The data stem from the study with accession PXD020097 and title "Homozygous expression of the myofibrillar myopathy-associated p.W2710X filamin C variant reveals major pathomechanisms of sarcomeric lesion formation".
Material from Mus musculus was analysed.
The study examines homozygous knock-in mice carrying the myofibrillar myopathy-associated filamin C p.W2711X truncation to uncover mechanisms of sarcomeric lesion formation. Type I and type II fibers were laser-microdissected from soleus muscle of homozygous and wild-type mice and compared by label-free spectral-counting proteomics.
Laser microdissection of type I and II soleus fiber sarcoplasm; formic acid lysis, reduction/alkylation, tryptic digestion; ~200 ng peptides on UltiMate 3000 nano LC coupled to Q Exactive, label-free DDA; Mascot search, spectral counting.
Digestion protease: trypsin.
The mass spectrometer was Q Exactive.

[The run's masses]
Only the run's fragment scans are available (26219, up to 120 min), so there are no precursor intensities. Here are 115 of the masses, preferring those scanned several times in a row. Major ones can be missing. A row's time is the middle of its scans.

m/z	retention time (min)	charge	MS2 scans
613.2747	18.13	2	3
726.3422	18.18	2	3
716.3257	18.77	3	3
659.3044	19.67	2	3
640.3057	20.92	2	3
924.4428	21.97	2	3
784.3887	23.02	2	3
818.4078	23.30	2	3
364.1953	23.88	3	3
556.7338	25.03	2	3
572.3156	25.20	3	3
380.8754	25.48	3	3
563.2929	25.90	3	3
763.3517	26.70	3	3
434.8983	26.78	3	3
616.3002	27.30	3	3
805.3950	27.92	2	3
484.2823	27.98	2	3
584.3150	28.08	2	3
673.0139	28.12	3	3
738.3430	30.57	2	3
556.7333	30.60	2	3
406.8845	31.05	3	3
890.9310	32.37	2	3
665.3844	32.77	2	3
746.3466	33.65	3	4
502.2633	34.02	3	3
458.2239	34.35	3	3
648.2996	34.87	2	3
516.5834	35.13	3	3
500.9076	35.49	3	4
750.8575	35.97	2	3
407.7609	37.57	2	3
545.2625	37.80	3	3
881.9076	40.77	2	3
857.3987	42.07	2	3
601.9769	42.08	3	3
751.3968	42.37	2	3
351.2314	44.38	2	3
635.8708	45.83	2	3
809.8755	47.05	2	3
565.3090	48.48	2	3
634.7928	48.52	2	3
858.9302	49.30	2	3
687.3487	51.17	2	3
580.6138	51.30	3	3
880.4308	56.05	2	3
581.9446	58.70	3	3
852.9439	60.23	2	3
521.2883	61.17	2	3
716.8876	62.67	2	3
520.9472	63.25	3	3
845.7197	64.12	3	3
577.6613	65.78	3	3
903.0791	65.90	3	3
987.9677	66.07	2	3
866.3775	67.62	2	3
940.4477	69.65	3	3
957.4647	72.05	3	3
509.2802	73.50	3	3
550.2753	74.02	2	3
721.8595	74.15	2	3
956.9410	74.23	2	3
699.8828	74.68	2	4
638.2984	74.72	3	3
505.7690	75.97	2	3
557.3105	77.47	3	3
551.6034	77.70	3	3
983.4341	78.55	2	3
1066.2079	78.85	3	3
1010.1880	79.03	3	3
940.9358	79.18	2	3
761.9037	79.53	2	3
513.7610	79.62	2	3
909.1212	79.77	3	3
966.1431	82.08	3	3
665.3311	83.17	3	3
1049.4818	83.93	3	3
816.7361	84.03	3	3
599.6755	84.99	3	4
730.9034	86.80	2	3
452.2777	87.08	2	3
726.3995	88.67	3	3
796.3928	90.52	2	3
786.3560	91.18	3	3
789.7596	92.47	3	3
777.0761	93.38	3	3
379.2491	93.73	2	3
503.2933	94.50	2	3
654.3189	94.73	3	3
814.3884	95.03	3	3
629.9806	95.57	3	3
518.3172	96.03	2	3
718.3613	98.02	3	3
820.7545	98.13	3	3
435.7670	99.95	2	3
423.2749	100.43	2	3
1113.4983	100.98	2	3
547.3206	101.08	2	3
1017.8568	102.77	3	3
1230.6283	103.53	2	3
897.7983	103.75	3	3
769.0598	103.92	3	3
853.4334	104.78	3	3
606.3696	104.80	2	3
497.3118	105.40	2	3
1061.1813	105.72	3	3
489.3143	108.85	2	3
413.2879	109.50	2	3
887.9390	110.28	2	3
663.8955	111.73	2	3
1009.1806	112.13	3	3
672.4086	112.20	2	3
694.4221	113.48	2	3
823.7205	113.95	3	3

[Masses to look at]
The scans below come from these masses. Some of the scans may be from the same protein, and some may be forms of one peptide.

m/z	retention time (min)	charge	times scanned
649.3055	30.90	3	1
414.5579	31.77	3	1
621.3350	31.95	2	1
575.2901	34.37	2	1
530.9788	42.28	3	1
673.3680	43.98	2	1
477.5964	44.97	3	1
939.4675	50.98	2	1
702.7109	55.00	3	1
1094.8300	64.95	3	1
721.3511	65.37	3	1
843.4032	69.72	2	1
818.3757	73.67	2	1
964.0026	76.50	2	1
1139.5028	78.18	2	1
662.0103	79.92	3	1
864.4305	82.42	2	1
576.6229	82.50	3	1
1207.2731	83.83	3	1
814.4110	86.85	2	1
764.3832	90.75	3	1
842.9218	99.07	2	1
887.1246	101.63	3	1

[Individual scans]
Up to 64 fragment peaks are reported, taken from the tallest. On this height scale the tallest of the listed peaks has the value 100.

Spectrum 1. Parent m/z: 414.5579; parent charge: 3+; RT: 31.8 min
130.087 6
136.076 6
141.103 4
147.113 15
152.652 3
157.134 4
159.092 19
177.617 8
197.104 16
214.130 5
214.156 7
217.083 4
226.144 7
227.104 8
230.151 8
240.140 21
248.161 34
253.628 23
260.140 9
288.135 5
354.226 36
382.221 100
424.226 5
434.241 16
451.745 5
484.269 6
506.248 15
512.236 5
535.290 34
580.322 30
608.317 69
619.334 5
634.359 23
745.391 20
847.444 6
First choice: GRPAPEVTWTK
Confidence: almost certain
Competing matches: -
Fragment assignments: 382.221 b(4) | 608.317 b(6) | 354.226 a(4) | 248.161 y(2) | 535.290 y(4) | 580.322 a(6) | 634.359 y(5) | 240.140 b(5)(2+) | 745.391 y(6)-H2O | 159.092 immonium W | 434.241 y(3) | 197.104 b(2)-NH3 | 147.113 y(1) | 260.140 int TW-CO | 230.151 y(2)-H2O | 227.104 int PE | 130.087 y(1)-NH3 | 288.135 int TW | 214.130 b(2)

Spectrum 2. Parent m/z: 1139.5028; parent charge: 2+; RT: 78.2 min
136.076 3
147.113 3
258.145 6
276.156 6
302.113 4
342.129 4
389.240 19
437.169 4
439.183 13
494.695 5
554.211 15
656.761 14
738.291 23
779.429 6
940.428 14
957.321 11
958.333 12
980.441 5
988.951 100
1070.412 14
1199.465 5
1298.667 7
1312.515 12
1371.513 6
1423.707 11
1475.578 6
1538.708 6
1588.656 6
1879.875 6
First choice: WDPPEDDGGC[Carbamidomethyl]EIQNYILEK
Confidence: almost certain
Competing matches: -
Fragment assignments: 988.951 y(17)(2+) | 389.240 y(3) | 554.211 int PPEDD | 940.428 y(16)(2+) | 439.183 int DPPE | 1423.707 y(12) | 1371.513 b(12) | 779.429 y(6) | 1538.708 y(13) | 276.156 y(2) | 258.145 y(2)-H2O | 980.441 y(17)-NH3(2+) | 302.113 b(2) | 342.129 int PED | 136.076 immonium Y | 147.113 y(1)

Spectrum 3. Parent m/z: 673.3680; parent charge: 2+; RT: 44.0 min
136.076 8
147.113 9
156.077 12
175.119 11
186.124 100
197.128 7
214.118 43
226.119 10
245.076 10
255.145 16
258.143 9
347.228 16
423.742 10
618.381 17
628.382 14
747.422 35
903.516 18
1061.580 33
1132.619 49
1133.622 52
First choice: NVAGTK[Formyl]EGTLSIK
Confidence: highly likely
Competing matches: -
Fragment assignments: 186.124 a(2) | 1133.622 y(11) 13C | 1132.619 y(11) | 214.118 b(2) | 747.422 y(7) | 1061.580 y(10) | 903.516 y(8) | 618.381 y(6) | 347.228 y(3) | 258.143 int TK[Formyl] | 147.113 y(1)

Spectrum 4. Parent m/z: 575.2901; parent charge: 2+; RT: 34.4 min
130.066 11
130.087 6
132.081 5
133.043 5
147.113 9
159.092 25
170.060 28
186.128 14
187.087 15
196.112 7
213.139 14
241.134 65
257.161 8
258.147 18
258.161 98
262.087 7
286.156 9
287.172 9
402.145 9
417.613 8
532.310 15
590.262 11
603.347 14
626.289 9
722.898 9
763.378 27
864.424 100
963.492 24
First choice: WVTC[Carbamidomethyl]ASAVQK
Confidence: almost certain
Competing matches: -
Fragment assignments: 864.424 y(8) | 258.161 a(2) | 763.378 y(7) | 159.092 immonium W | 963.492 y(9) | 258.147 y(2)-NH3 | 532.310 y(5) | 603.347 y(6) | 286.156 b(2) | 147.113 y(1) | 257.161 y(2)-H2O | 262.087 int TC[Carbamidomethyl] | 130.087 y(1)-NH3 | 133.043 immonium C(cam)

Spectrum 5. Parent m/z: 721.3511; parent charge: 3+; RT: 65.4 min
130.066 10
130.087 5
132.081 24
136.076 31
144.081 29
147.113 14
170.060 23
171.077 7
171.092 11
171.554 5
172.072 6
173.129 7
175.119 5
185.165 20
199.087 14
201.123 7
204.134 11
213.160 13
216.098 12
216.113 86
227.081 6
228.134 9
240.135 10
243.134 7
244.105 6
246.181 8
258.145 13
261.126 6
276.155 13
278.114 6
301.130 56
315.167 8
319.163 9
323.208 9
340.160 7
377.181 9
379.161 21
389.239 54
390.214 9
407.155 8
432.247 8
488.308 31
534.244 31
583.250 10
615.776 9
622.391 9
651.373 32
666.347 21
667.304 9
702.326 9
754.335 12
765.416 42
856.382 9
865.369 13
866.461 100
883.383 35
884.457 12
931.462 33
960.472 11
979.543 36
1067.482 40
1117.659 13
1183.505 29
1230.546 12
First choice: [Carbamidomethyl]-WGPPKDDGGSEITNYVLEK
Confidence: highly likely
Competing matches: -
Fragment assignments: 866.461 y(7) | 216.113 a(1) | 301.130 b(2) | 389.239 y(3) | 765.416 y(6) | 979.543 y(8) | 931.462 y(17)(2+) | 651.373 y(5) | 488.308 y(4) | 136.076 immonium Y | 1183.505 b(11) | 379.161 int TNY | 185.165 int VL-CO | 147.113 y(1) | 213.160 int VL | 276.155 y(2) | 258.145 y(2)-H2O | 216.098 int TN | 130.066 y(2)-NH3(2+) | 583.250 b(11)-H2O(2+) | 377.181 int NYV | 323.208 int PPK | 243.134 int EI | 278.114 int NY | 244.105 b(1) | 130.087 y(1)-NH3

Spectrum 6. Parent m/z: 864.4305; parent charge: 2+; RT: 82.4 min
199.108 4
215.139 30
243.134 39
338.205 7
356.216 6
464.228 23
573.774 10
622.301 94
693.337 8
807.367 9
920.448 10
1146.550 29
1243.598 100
First choice: EILEPPEIDLDASMR
Confidence: almost certain
Competing matches: -
Fragment assignments: 1243.598 y(11) | 622.301 y(11)(2+) | 243.134 b(2) | 215.139 a(2) | 1146.550 y(10) | 464.228 y(4) | 920.448 y(8) | 573.774 y(10)(2+) | 807.367 y(7) | 338.205 b(3)-H2O | 356.216 b(3)

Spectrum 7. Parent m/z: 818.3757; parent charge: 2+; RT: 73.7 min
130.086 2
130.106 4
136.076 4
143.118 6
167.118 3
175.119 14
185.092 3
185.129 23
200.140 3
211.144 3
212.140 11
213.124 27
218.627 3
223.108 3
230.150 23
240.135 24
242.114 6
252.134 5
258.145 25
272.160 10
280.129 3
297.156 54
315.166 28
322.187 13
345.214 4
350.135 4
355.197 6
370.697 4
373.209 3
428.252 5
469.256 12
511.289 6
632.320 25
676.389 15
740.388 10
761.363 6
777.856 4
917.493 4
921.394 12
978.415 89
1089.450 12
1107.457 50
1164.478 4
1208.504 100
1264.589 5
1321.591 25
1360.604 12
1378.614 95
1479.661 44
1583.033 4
First choice: [Carbamidomethyl]-VTGLTEGC[Carbamidomethyl]EYFFR
Confidence: more likely than not
Competing matches: -
Fragment assignments: 1208.504 y(9) | 1378.614 y(11) | 978.415 y(7) | 297.156 b(3)-H2O | 1107.457 y(8) | 1479.661 y(12) | 315.166 b(3) | 632.320 y(4) | 1321.591 y(10) | 258.145 b(2) | 240.135 b(2)-H2O | 230.150 a(2) | 175.119 y(1) | 322.187 y(2) | 1360.604 y(11)-H2O | 921.394 y(6) | 1089.450 y(8)-H2O | 469.256 y(3) | 272.160 int TGL | 761.363 y(5) | 511.289 b(5)-H2O | 428.252 b(4) | 136.076 immonium Y | 373.209 int TGLT

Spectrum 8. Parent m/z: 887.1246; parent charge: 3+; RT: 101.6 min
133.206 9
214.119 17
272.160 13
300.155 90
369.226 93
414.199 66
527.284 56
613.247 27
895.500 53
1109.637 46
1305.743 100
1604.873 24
First choice: [Formyl]-TAVNISQPSEPSDPVTILAENVPPR
Confidence: about even
Competing matches: -
Fragment assignments: 1305.743 y(12) | 369.226 y(3) | 300.155 b(3) | 414.199 b(4) | 527.284 b(5) | 895.500 y(8) | 1109.637 y(10) | 613.247 int PSEPSD | 1604.873 y(15) | 214.119 int VN | 272.160 a(3)

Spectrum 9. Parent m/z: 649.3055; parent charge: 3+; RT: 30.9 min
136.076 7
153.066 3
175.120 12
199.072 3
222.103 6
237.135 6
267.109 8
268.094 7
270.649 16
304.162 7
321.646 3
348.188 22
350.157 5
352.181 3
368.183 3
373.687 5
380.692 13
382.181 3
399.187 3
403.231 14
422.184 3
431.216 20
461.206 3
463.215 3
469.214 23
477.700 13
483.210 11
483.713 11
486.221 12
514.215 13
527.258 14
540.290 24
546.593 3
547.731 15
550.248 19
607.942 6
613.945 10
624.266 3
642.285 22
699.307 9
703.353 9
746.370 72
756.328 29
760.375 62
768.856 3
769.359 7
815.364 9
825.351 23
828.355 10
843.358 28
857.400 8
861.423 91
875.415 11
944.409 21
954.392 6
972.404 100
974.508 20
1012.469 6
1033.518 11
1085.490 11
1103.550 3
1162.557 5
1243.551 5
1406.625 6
First choice: [Carbamidomethyl]-RPTDDGGSEITGYHVER
Confidence: about even
Competing matches: RPTD[Carbamidomethyl]DGGSEITGYHVER - less likely
Fragment assignments for the leading candidate: 972.404 b(9) | 861.423 y(7) | 760.375 y(6) | 756.328 b(7) | 843.358 b(8) | 540.290 y(4) | 825.351 b(8)-H2O | 642.285 b(5) | 944.409 a(9) | 431.216 y(7)(2+) | 974.508 y(8) | 270.649 y(4)(2+) | 527.258 b(4) | 403.231 y(3) | 380.692 y(6)(2+) | 477.700 b(9)-H2O(2+) | 175.120 y(1) | 1085.490 b(10) | 703.353 y(5) | 699.307 b(6) | 815.364 a(8) | 136.076 immonium Y | 304.162 y(2) | 1406.625 b(13) | 954.392 b(9)-H2O | 237.135 int HV | 1243.551 b(12) | 350.157 b(6)(2+) | 422.184 b(8)(2+) | 321.646 b(5)(2+) | 1103.550 y(9) | 352.181 y(5)(2+)

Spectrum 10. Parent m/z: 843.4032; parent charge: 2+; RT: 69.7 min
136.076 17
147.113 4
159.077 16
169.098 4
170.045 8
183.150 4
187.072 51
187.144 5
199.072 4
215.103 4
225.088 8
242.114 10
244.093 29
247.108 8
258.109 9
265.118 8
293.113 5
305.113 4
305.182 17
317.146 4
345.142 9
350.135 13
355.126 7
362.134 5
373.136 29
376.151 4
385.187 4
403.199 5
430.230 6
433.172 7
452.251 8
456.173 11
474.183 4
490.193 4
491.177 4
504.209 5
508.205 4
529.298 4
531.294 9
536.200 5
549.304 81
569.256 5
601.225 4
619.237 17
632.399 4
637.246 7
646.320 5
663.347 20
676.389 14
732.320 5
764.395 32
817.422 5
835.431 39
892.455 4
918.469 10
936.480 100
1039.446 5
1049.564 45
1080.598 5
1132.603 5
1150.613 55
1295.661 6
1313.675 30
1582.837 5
First choice: DAGEYTITATNPFGTK
Confidence: almost certain
Competing matches: -
Fragment assignments: 936.480 y(9) | 549.304 y(5) | 1150.613 y(11) | 187.072 b(2) | 1049.564 y(10) | 835.431 y(8) | 764.395 y(7) | 1313.675 y(12) | 373.136 b(4) | 244.093 b(3) | 663.347 y(6) | 305.182 y(3) | 619.237 b(6)-H2O | 136.076 immonium Y | 159.077 a(2) | 350.135 int GEY | 918.469 y(9)-H2O | 258.109 int AGE | 531.294 y(5)-H2O | 345.142 a(4) | 247.108 int YT-H2O | 452.251 y(4) | 265.118 int YT | 637.246 b(6) | 355.126 b(4)-H2O | 1295.661 y(12)-H2O | 732.320 b(7)-H2O | 646.320 y(6)-NH3 | 293.113 int EY | 817.422 y(8)-H2O | 536.200 b(5) | 403.199 int PFGT | 1132.603 y(11)-H2O | 147.113 y(1) | 508.205 a(5)

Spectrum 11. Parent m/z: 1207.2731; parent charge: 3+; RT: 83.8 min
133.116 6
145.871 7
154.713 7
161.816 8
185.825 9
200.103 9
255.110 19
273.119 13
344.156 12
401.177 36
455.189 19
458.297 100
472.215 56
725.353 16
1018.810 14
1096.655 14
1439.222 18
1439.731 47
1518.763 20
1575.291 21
First choice: [Carbamidomethyl]-NTAGAISAPSESTGTIIC[Carbamidomethyl]KDEYEAPTIVLDPTIK
Confidence: about even
Competing matches: -
Fragment assignments: 458.297 y(4) | 472.215 b(5) | 1439.731 y(26)(2+) 13C | 401.177 b(4) | 455.189 b(5)-NH3 | 255.110 b(2)-H2O | 1439.222 y(26)(2+) | 725.353 b(8)-H2O | 1096.655 y(10) | 273.119 b(2) | 344.156 b(3) | 200.103 int AGA

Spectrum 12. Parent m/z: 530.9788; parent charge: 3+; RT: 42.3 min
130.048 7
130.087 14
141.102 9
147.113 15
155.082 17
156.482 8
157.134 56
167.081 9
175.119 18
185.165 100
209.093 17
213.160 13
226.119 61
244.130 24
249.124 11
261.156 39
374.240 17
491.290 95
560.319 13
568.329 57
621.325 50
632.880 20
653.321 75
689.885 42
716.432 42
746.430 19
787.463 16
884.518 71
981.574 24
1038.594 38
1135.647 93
First choice: VLDKPGPPAS[Formyl]VKINK
Confidence: more likely than not
Competing matches: VLDKPGPPASVK[Formyl]INK - less likely
Fragment assignments for the leading candidate: 185.165 a(2) | 491.290 y(9)(2+) | 1135.647 y(11) | 884.518 y(8) | 568.329 y(11)(2+) | 689.885 y(13)(2+) | 716.432 y(6) | 261.156 y(2) | 1038.594 y(10) | 244.130 y(2)-NH3 | 981.574 y(9) | 746.430 y(14)(2+) | 155.082 int PG | 374.240 y(3) | 787.463 y(7) | 147.113 y(1) | 130.087 y(1)-NH3 | 213.160 b(2)

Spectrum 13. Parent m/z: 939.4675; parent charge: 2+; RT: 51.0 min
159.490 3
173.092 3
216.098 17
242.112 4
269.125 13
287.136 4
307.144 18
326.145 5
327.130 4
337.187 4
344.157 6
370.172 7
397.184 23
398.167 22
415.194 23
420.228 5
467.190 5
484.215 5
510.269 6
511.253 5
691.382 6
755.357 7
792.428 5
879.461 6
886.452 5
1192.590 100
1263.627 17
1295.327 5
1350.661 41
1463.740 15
First choice: NTAGAISAPSESTGTIIC[Carbamidomethyl]K
Confidence: almost certain
Competing matches: -
Fragment assignments: 1192.590 y(11) | 1350.661 y(13) | 397.184 b(5)-H2O | 415.194 b(5) | 398.167 b(5)-NH3 | 307.144 y(2) | 1263.627 y(12) | 216.098 b(2) | 1463.740 y(14) | 269.125 b(3)-H2O | 879.461 y(8) | 510.269 b(6)-H2O | 344.157 b(4) | 691.382 y(6) | 420.228 y(3) | 511.253 b(6)-NH3 | 792.428 y(7) | 326.145 b(4)-H2O | 327.130 b(4)-NH3 | 287.136 b(3) | 173.092 int TA

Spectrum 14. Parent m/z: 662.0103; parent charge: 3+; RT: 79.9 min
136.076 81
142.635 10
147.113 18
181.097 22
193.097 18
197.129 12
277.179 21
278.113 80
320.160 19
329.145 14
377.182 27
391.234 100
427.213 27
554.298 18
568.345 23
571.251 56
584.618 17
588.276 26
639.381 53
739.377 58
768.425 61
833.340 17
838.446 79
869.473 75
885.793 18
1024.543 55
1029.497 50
First choice: [Carbamidomethyl]-YGVGPGITSASVVANYPFK
Confidence: more likely than not
Competing matches: -
Fragment assignments: 391.234 y(3) | 136.076 immonium Y | 278.113 b(2) | 838.446 y(7) | 739.377 y(6) | 1024.543 y(9) | 1029.497 b(11)-H2O | 377.182 b(3) | 588.276 b(6) | 193.097 a(1) | 147.113 y(1) | 554.298 y(4)

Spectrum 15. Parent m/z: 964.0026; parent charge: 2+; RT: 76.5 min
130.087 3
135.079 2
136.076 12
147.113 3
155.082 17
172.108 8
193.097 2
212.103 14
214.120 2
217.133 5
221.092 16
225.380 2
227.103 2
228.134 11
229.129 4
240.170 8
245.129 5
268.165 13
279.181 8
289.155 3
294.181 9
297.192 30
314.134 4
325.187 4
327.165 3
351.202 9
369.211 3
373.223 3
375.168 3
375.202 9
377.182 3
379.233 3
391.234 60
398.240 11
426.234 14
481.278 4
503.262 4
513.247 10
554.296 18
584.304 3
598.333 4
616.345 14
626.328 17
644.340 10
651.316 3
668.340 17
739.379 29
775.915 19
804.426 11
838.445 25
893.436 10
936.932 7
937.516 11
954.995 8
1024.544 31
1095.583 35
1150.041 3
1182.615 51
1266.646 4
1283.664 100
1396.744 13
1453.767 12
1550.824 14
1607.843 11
First choice: YGVGPGITSASVVANYPFK
Confidence: almost certain
Competing matches: -
Fragment assignments: 1283.664 y(12) | 391.234 y(3) | 1182.615 y(11) | 1095.583 y(10) | 1024.544 y(9) | 739.379 y(6) | 838.445 y(7) | 775.915 y(15)(2+) | 554.296 y(4) | 155.082 int GP | 668.340 y(5) | 626.328 b(7)-H2O | 221.092 b(2) | 616.345 a(7) | 1550.824 y(15) | 212.103 int GPG | 268.165 int PGI | 1396.744 y(13) | 136.076 immonium Y | 1453.767 y(14) | 937.516 y(8) | 1607.843 y(16) | 804.426 y(16)(2+) | 513.247 b(6)-H2O | 644.340 b(7) | 294.181 y(2) | 954.995 precursor-H2O(2+) | 245.129 int PF | 217.133 int PF-CO | 1266.646 y(12)-NH3 | 325.187 int GPGI | 651.316 y(5)-NH3 | 130.087 y(1)-NH3 | 369.211 int PGIT | 375.168 int NYP | 373.223 y(3)-H2O | 377.182 b(4) | 147.113 y(1) | 214.120 int GVG | 193.097 a(2)

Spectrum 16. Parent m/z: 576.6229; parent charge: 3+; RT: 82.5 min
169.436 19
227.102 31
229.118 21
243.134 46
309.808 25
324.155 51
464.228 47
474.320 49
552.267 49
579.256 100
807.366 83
Same neutral mass as scan 6, in a different charge state and at about the same time. The peaks in common include scan 6's b(2), y(4) and y(7).
First choice: EILEPPEIDLDASMR
Confidence: highly likely
Competing matches: -
Fragment assignments: 579.256 y(5) | 807.366 y(7) | 324.155 int EPP | 552.267 int PPEID | 464.228 y(4) | 243.134 b(2) | 227.102 int EP | 229.118 int ID

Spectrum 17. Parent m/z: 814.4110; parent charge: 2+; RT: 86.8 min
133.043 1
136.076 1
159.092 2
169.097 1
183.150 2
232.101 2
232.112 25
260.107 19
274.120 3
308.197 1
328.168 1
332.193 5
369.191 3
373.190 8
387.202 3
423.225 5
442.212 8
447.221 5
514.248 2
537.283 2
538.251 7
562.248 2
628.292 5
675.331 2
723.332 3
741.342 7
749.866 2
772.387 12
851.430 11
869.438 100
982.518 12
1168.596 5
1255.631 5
First choice: C[Carbamidomethyl]VLSWLPPLDDGGAK
Confidence: almost certain
Competing matches: -
Fragment assignments: 869.438 y(9) | 232.112 a(2) | 260.107 b(2) | 982.518 y(10) | 772.387 y(8) | 851.430 y(9)-H2O | 373.190 b(3) | 442.212 b(4)-H2O | 538.251 int PPLDD | 1168.596 y(11) | 628.292 b(5)-H2O | 423.225 int PPLD | 447.221 y(5) | 1255.631 y(12) | 332.193 y(4) | 369.191 int LSW-H2O | 274.120 int SW | 387.202 int LSW | 159.092 immonium W | 562.248 y(6) | 675.331 y(7) | 133.043 a(1) | 308.197 int LPP

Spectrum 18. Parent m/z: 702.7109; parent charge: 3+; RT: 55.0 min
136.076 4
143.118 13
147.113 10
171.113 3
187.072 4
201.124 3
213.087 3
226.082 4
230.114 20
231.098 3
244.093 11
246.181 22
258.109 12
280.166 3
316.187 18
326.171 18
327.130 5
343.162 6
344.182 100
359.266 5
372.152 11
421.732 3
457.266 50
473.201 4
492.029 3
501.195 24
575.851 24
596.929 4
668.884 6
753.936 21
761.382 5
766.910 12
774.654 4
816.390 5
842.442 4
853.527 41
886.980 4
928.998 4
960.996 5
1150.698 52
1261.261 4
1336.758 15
First choice: [Carbamidomethyl]-AENEVGIGEPSLPSRPVVAK
Confidence: less likely
Competing matches: -
Fragment assignments: 1150.698 y(11) | 853.527 y(8) | 501.195 b(4) | 575.851 y(11)(2+) | 753.936 y(15)(2+) | 230.114 a(2) | 1336.758 y(13) | 143.118 int GI-CO | 258.109 b(2) | 244.093 int EN | 372.152 b(3) | 147.113 y(1) | 343.162 int NEV | 668.884 y(13)(2+) | 187.072 int GE | 226.082 int EN-H2O | 473.201 a(4) | 201.124 y(2)-NH3 | 171.113 int GI

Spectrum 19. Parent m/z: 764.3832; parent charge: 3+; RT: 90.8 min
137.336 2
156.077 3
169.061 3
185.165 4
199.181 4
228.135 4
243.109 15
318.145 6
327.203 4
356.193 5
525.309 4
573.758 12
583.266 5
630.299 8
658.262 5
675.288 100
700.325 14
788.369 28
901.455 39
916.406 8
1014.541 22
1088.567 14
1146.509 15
First choice: [Carbamidomethyl]-ANIENTESFTLLIIPEC[Carbamidomethyl]NR
Confidence: less likely
Competing matches: -
Fragment assignments: 675.288 y(5) | 901.455 y(7) | 788.369 y(6) | 1014.541 y(8) | 243.109 b(2) | 1146.509 b(10)-H2O | 700.325 b(6) | 916.406 b(8) | 356.193 b(3) | 658.262 y(5)-NH3 | 228.135 int NI

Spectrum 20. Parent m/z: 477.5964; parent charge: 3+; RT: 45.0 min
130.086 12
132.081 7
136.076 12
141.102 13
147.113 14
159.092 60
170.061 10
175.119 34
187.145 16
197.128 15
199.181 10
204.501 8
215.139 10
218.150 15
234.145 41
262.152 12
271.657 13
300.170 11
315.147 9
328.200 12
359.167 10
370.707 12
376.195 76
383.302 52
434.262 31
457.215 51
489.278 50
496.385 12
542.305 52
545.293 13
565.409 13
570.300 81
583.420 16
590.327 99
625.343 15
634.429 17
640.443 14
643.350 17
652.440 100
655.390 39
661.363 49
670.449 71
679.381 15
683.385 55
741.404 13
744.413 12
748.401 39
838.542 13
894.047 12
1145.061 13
First choice: ERNGILWQTVSK
Confidence: almost certain
Competing matches: -
Fragment assignments: 570.300 b(5) | 159.092 immonium W | 683.385 b(6) | 542.305 a(5) | 457.215 b(4) | 234.145 y(2) | 655.390 a(6) | 748.401 y(6) | 434.262 y(4) | 147.113 y(1) | 545.293 y(5)-NH3 | 130.086 y(1)-NH3

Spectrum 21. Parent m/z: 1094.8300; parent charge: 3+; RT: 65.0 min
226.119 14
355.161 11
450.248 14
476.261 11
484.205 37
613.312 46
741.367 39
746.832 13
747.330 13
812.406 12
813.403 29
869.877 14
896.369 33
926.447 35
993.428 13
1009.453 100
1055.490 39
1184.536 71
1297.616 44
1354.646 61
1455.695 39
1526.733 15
First choice: C[Carbamidomethyl]NTTPH[Carbamidomethyl]QIPQEEYTATGLEENAQYQFR
Confidence: about even
Competing matches: [Carbamidomethyl]-C[Carbamidomethyl]NTTPHQIPQEEYTATGLEENAQYQFR - less likely
Fragment assignments for the leading candidate: 1009.453 b(8) | 1184.536 y(9) | 1354.646 y(11) | 613.312 y(4) | 1297.616 y(10) | 741.367 y(5) | 1055.490 y(8) | 1455.695 y(12) | 484.205 int PQEE | 926.447 y(7) | 896.369 b(7) | 1526.733 y(13) | 450.248 y(3) | 869.877 b(14)-H2O(2+) | 226.119 int PQ | 747.330 b(12)(2+) 13C | 993.428 b(17)(2+) | 746.832 b(12)(2+) | 812.406 y(6) | 355.161 int PQE

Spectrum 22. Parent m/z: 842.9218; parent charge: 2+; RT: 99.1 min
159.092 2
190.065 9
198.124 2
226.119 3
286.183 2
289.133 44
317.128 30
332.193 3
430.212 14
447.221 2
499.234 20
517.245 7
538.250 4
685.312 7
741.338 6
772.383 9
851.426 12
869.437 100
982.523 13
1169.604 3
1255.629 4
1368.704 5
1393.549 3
Relative to scan 17, the neutral mass is about 57.02 Da heavier. The peaks in common include that scan's y(4), y(5), y(8), y(9), y(10) and y(12). Moved by the same mass: that scan's b(2) to 317.128, b(3) to 430.212.
First choice: [Carbamidomethyl]-C[Carbamidomethyl]VLSWLPPLDDGGAK
Confidence: more likely than not
Competing matches: -
Fragment assignments: 869.437 y(9) | 289.133 a(2) | 317.128 b(2) | 499.234 b(4)-H2O | 430.212 b(3) | 982.523 y(10) | 851.426 y(9)-H2O | 190.065 a(1) | 772.383 y(8) | 685.312 b(5)-H2O | 517.245 b(4) | 1368.704 y(13) | 538.250 int PPLDD | 1255.629 y(12) | 332.193 y(4) | 447.221 y(5) | 159.092 immonium W

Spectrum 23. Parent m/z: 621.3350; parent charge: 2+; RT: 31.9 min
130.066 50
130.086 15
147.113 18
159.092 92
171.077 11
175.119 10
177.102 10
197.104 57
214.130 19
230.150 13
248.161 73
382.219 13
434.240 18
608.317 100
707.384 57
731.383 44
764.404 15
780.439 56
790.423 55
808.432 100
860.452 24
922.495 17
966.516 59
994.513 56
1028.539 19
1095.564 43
The same neutral mass as scan 1, in a different charge state and at about the same time. The peaks in common include scan 1's b(2), b(4), b(6), y(1), y(2) and y(3).
First choice: GRPAPEVTWTK
Confidence: almost certain
Competing matches: -
Fragment assignments: 808.432 b(8) | 608.317 b(6) | 159.092 immonium W | 248.161 y(2) | 966.516 a(9) | 707.384 b(7) | 197.104 b(2)-NH3 | 994.513 b(9) | 780.439 a(8) | 790.423 b(8)-H2O | 1095.564 b(10) | 860.452 y(7) | 214.130 b(2) | 1028.539 y(9) | 434.240 y(3) | 147.113 y(1) | 130.086 y(1)-NH3 | 230.150 y(2)-H2O | 382.219 b(4)

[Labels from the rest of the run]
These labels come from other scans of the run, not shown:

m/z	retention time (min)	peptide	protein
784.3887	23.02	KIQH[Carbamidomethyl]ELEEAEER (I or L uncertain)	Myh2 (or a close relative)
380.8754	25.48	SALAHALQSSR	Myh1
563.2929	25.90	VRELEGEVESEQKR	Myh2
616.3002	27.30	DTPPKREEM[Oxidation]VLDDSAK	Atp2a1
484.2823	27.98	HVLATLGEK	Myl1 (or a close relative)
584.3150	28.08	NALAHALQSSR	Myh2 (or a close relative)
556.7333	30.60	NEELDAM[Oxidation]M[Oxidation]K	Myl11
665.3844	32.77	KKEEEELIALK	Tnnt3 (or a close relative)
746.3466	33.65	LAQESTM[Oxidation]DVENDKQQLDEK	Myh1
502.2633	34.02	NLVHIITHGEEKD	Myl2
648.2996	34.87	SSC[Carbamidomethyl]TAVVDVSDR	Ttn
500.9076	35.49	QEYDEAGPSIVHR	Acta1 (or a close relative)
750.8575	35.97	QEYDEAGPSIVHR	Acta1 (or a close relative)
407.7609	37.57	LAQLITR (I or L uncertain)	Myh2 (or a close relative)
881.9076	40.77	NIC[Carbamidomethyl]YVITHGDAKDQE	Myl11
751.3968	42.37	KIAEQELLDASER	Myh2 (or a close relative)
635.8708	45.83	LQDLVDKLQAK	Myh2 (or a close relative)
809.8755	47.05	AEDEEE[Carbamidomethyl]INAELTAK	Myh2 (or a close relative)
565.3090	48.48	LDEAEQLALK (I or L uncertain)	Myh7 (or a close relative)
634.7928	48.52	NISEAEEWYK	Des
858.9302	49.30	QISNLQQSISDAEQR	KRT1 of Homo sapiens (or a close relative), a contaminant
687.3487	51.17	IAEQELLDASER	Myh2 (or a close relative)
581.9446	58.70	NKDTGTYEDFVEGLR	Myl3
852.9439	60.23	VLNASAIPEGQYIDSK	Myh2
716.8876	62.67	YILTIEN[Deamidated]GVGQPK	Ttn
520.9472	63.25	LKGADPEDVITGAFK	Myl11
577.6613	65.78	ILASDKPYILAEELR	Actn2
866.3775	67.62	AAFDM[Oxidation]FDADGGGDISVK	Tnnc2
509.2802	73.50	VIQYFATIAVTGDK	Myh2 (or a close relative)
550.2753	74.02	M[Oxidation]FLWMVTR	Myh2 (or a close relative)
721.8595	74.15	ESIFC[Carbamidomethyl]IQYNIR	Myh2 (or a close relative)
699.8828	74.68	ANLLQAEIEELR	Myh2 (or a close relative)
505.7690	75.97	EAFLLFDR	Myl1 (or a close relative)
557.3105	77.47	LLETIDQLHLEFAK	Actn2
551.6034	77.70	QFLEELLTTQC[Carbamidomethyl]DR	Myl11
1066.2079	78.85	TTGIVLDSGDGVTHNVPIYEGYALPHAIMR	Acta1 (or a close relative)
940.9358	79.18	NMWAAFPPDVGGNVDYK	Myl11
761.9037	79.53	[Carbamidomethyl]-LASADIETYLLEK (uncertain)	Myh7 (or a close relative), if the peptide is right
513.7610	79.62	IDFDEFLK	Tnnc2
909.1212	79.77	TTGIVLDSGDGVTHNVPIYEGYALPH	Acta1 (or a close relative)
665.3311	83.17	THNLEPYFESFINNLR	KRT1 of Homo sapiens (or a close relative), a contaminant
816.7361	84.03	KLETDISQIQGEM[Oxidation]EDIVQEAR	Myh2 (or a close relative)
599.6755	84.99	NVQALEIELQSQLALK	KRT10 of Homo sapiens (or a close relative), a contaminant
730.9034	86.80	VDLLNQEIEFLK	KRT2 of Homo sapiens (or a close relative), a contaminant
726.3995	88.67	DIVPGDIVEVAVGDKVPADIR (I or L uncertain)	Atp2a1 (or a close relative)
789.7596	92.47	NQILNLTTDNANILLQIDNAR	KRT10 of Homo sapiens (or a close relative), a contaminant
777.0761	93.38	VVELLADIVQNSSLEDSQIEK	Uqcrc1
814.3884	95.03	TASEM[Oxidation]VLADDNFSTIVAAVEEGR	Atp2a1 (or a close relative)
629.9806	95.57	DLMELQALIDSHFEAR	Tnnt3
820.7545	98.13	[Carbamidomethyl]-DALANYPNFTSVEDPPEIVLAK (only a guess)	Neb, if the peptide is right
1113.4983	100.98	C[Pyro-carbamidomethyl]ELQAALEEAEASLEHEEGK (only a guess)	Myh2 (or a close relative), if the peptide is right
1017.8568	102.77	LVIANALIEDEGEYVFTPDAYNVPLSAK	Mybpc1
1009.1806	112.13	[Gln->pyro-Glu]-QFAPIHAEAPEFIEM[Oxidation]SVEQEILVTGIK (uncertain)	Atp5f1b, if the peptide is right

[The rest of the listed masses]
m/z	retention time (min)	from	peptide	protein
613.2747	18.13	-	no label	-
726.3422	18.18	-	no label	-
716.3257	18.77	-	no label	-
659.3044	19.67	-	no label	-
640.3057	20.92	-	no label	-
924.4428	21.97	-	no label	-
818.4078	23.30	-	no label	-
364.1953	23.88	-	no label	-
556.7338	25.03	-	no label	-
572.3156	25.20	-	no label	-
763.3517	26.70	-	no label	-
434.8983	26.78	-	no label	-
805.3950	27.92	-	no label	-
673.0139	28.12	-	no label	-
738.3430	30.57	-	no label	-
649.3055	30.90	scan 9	[Carbamidomethyl]-RPTDDGGSEITGYHVER (uncertain)	Ttn, if the peptide is right
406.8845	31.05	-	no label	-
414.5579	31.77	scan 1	GRPAPEVTWTK	Ttn
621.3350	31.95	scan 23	GRPAPEVTWTK	Ttn
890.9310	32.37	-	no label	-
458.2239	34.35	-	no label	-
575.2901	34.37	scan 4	WVTC[Carbamidomethyl]ASAVQK	Ttn
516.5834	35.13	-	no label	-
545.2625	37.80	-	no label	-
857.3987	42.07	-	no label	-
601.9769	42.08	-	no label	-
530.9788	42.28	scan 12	VLDKPGPPAS[Formyl]VKINK (site uncertain)	Ttn
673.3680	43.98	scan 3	NVAGTK[Formyl]EGTLSIK	Ttn
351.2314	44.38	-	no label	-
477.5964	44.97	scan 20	ERNGILWQTVSK	Ttn
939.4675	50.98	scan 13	NTAGAISAPSESTGTIIC[Carbamidomethyl]K	Ttn
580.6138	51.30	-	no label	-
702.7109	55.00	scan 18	[Carbamidomethyl]-AENEVGIGEPSLPSRPVVAK (only a guess)	Ttn, if the peptide is right
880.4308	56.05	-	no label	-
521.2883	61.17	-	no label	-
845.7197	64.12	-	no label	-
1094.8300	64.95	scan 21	C[Carbamidomethyl]NTTPH[Carbamidomethyl]QIPQEEYTATGLEENAQYQFR (only a guess)	Ttn, if the peptide is right
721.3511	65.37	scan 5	[Carbamidomethyl]-WGPPKDDGGSEITNYVLEK	Ttn
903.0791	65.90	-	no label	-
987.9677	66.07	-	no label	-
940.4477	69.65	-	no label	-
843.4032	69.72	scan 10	DAGEYTITATNPFGTK	Ttn
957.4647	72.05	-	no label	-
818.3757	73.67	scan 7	[Carbamidomethyl]-VTGLTEGC[Carbamidomethyl]EYFFR (uncertain)	Ttn, if the peptide is right
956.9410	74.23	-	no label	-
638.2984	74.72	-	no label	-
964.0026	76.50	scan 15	YGVGPGITSASVVANYPFK	Ttn
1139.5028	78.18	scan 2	WDPPEDDGGC[Carbamidomethyl]EIQNYILEK	Ttn
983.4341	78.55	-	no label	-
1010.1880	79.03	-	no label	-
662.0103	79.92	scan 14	[Carbamidomethyl]-YGVGPGITSASVVANYPFK (uncertain)	Ttn, if the peptide is right
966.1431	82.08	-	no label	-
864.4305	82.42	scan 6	EILEPPEIDLDASMR	Ttn
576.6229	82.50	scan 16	EILEPPEIDLDASMR	Ttn
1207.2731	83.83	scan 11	[Carbamidomethyl]-NTAGAISAPSESTGTIIC[Carbamidomethyl]KDEYEAPTIVLDPTIK (only a guess)	Ttn, if the peptide is right
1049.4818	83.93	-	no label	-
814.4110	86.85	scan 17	C[Carbamidomethyl]VLSWLPPLDDGGAK	Ttn
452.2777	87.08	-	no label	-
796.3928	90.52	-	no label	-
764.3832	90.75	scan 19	[Carbamidomethyl]-ANIENTESFTLLIIPEC[Carbamidomethyl]NR (only a guess)	Ttn, if the peptide is right
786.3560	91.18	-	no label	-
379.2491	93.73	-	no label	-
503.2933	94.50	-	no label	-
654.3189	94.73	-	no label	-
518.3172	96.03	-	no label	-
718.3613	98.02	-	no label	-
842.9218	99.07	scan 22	[Carbamidomethyl]-C[Carbamidomethyl]VLSWLPPLDDGGAK (uncertain)	Ttn, if the peptide is right
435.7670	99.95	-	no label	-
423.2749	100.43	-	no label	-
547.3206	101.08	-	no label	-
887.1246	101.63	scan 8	[Formyl]-TAVNISQPSEPSDPVTILAENVPPR (only a guess)	Ttn, if the peptide is right
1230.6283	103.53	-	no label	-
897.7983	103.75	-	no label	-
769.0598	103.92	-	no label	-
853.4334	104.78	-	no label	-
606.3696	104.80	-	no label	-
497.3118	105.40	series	probably an ethoxylated polymer, in a series 44.026 Da apart in neutral mass	-
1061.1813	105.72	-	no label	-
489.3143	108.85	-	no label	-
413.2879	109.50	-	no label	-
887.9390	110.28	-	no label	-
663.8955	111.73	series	probably an ethoxylated polymer, in a series 44.026 Da apart in neutral mass	-
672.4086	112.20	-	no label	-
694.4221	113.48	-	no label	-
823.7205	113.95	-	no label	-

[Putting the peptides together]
- Scans 1, 2, 3, 4, 5, 6, 10, 12, 13, 15, 16, 17, 20 and 23: 12 peptides of Titin (Ttn, A2ASS6). These scans cover residues 20106-20124, 20388-20402, 21174-21188, 21848-21860, 21886-21904, 21912-21921, 22141-22159, 22235-22250, 22591-22601, 23028-23046, 23088-23099 and 23361-23375 of its 35213 residues. Scans 7, 8, 9, 11, 14, 18, 19, 21 and 22 may belong here too.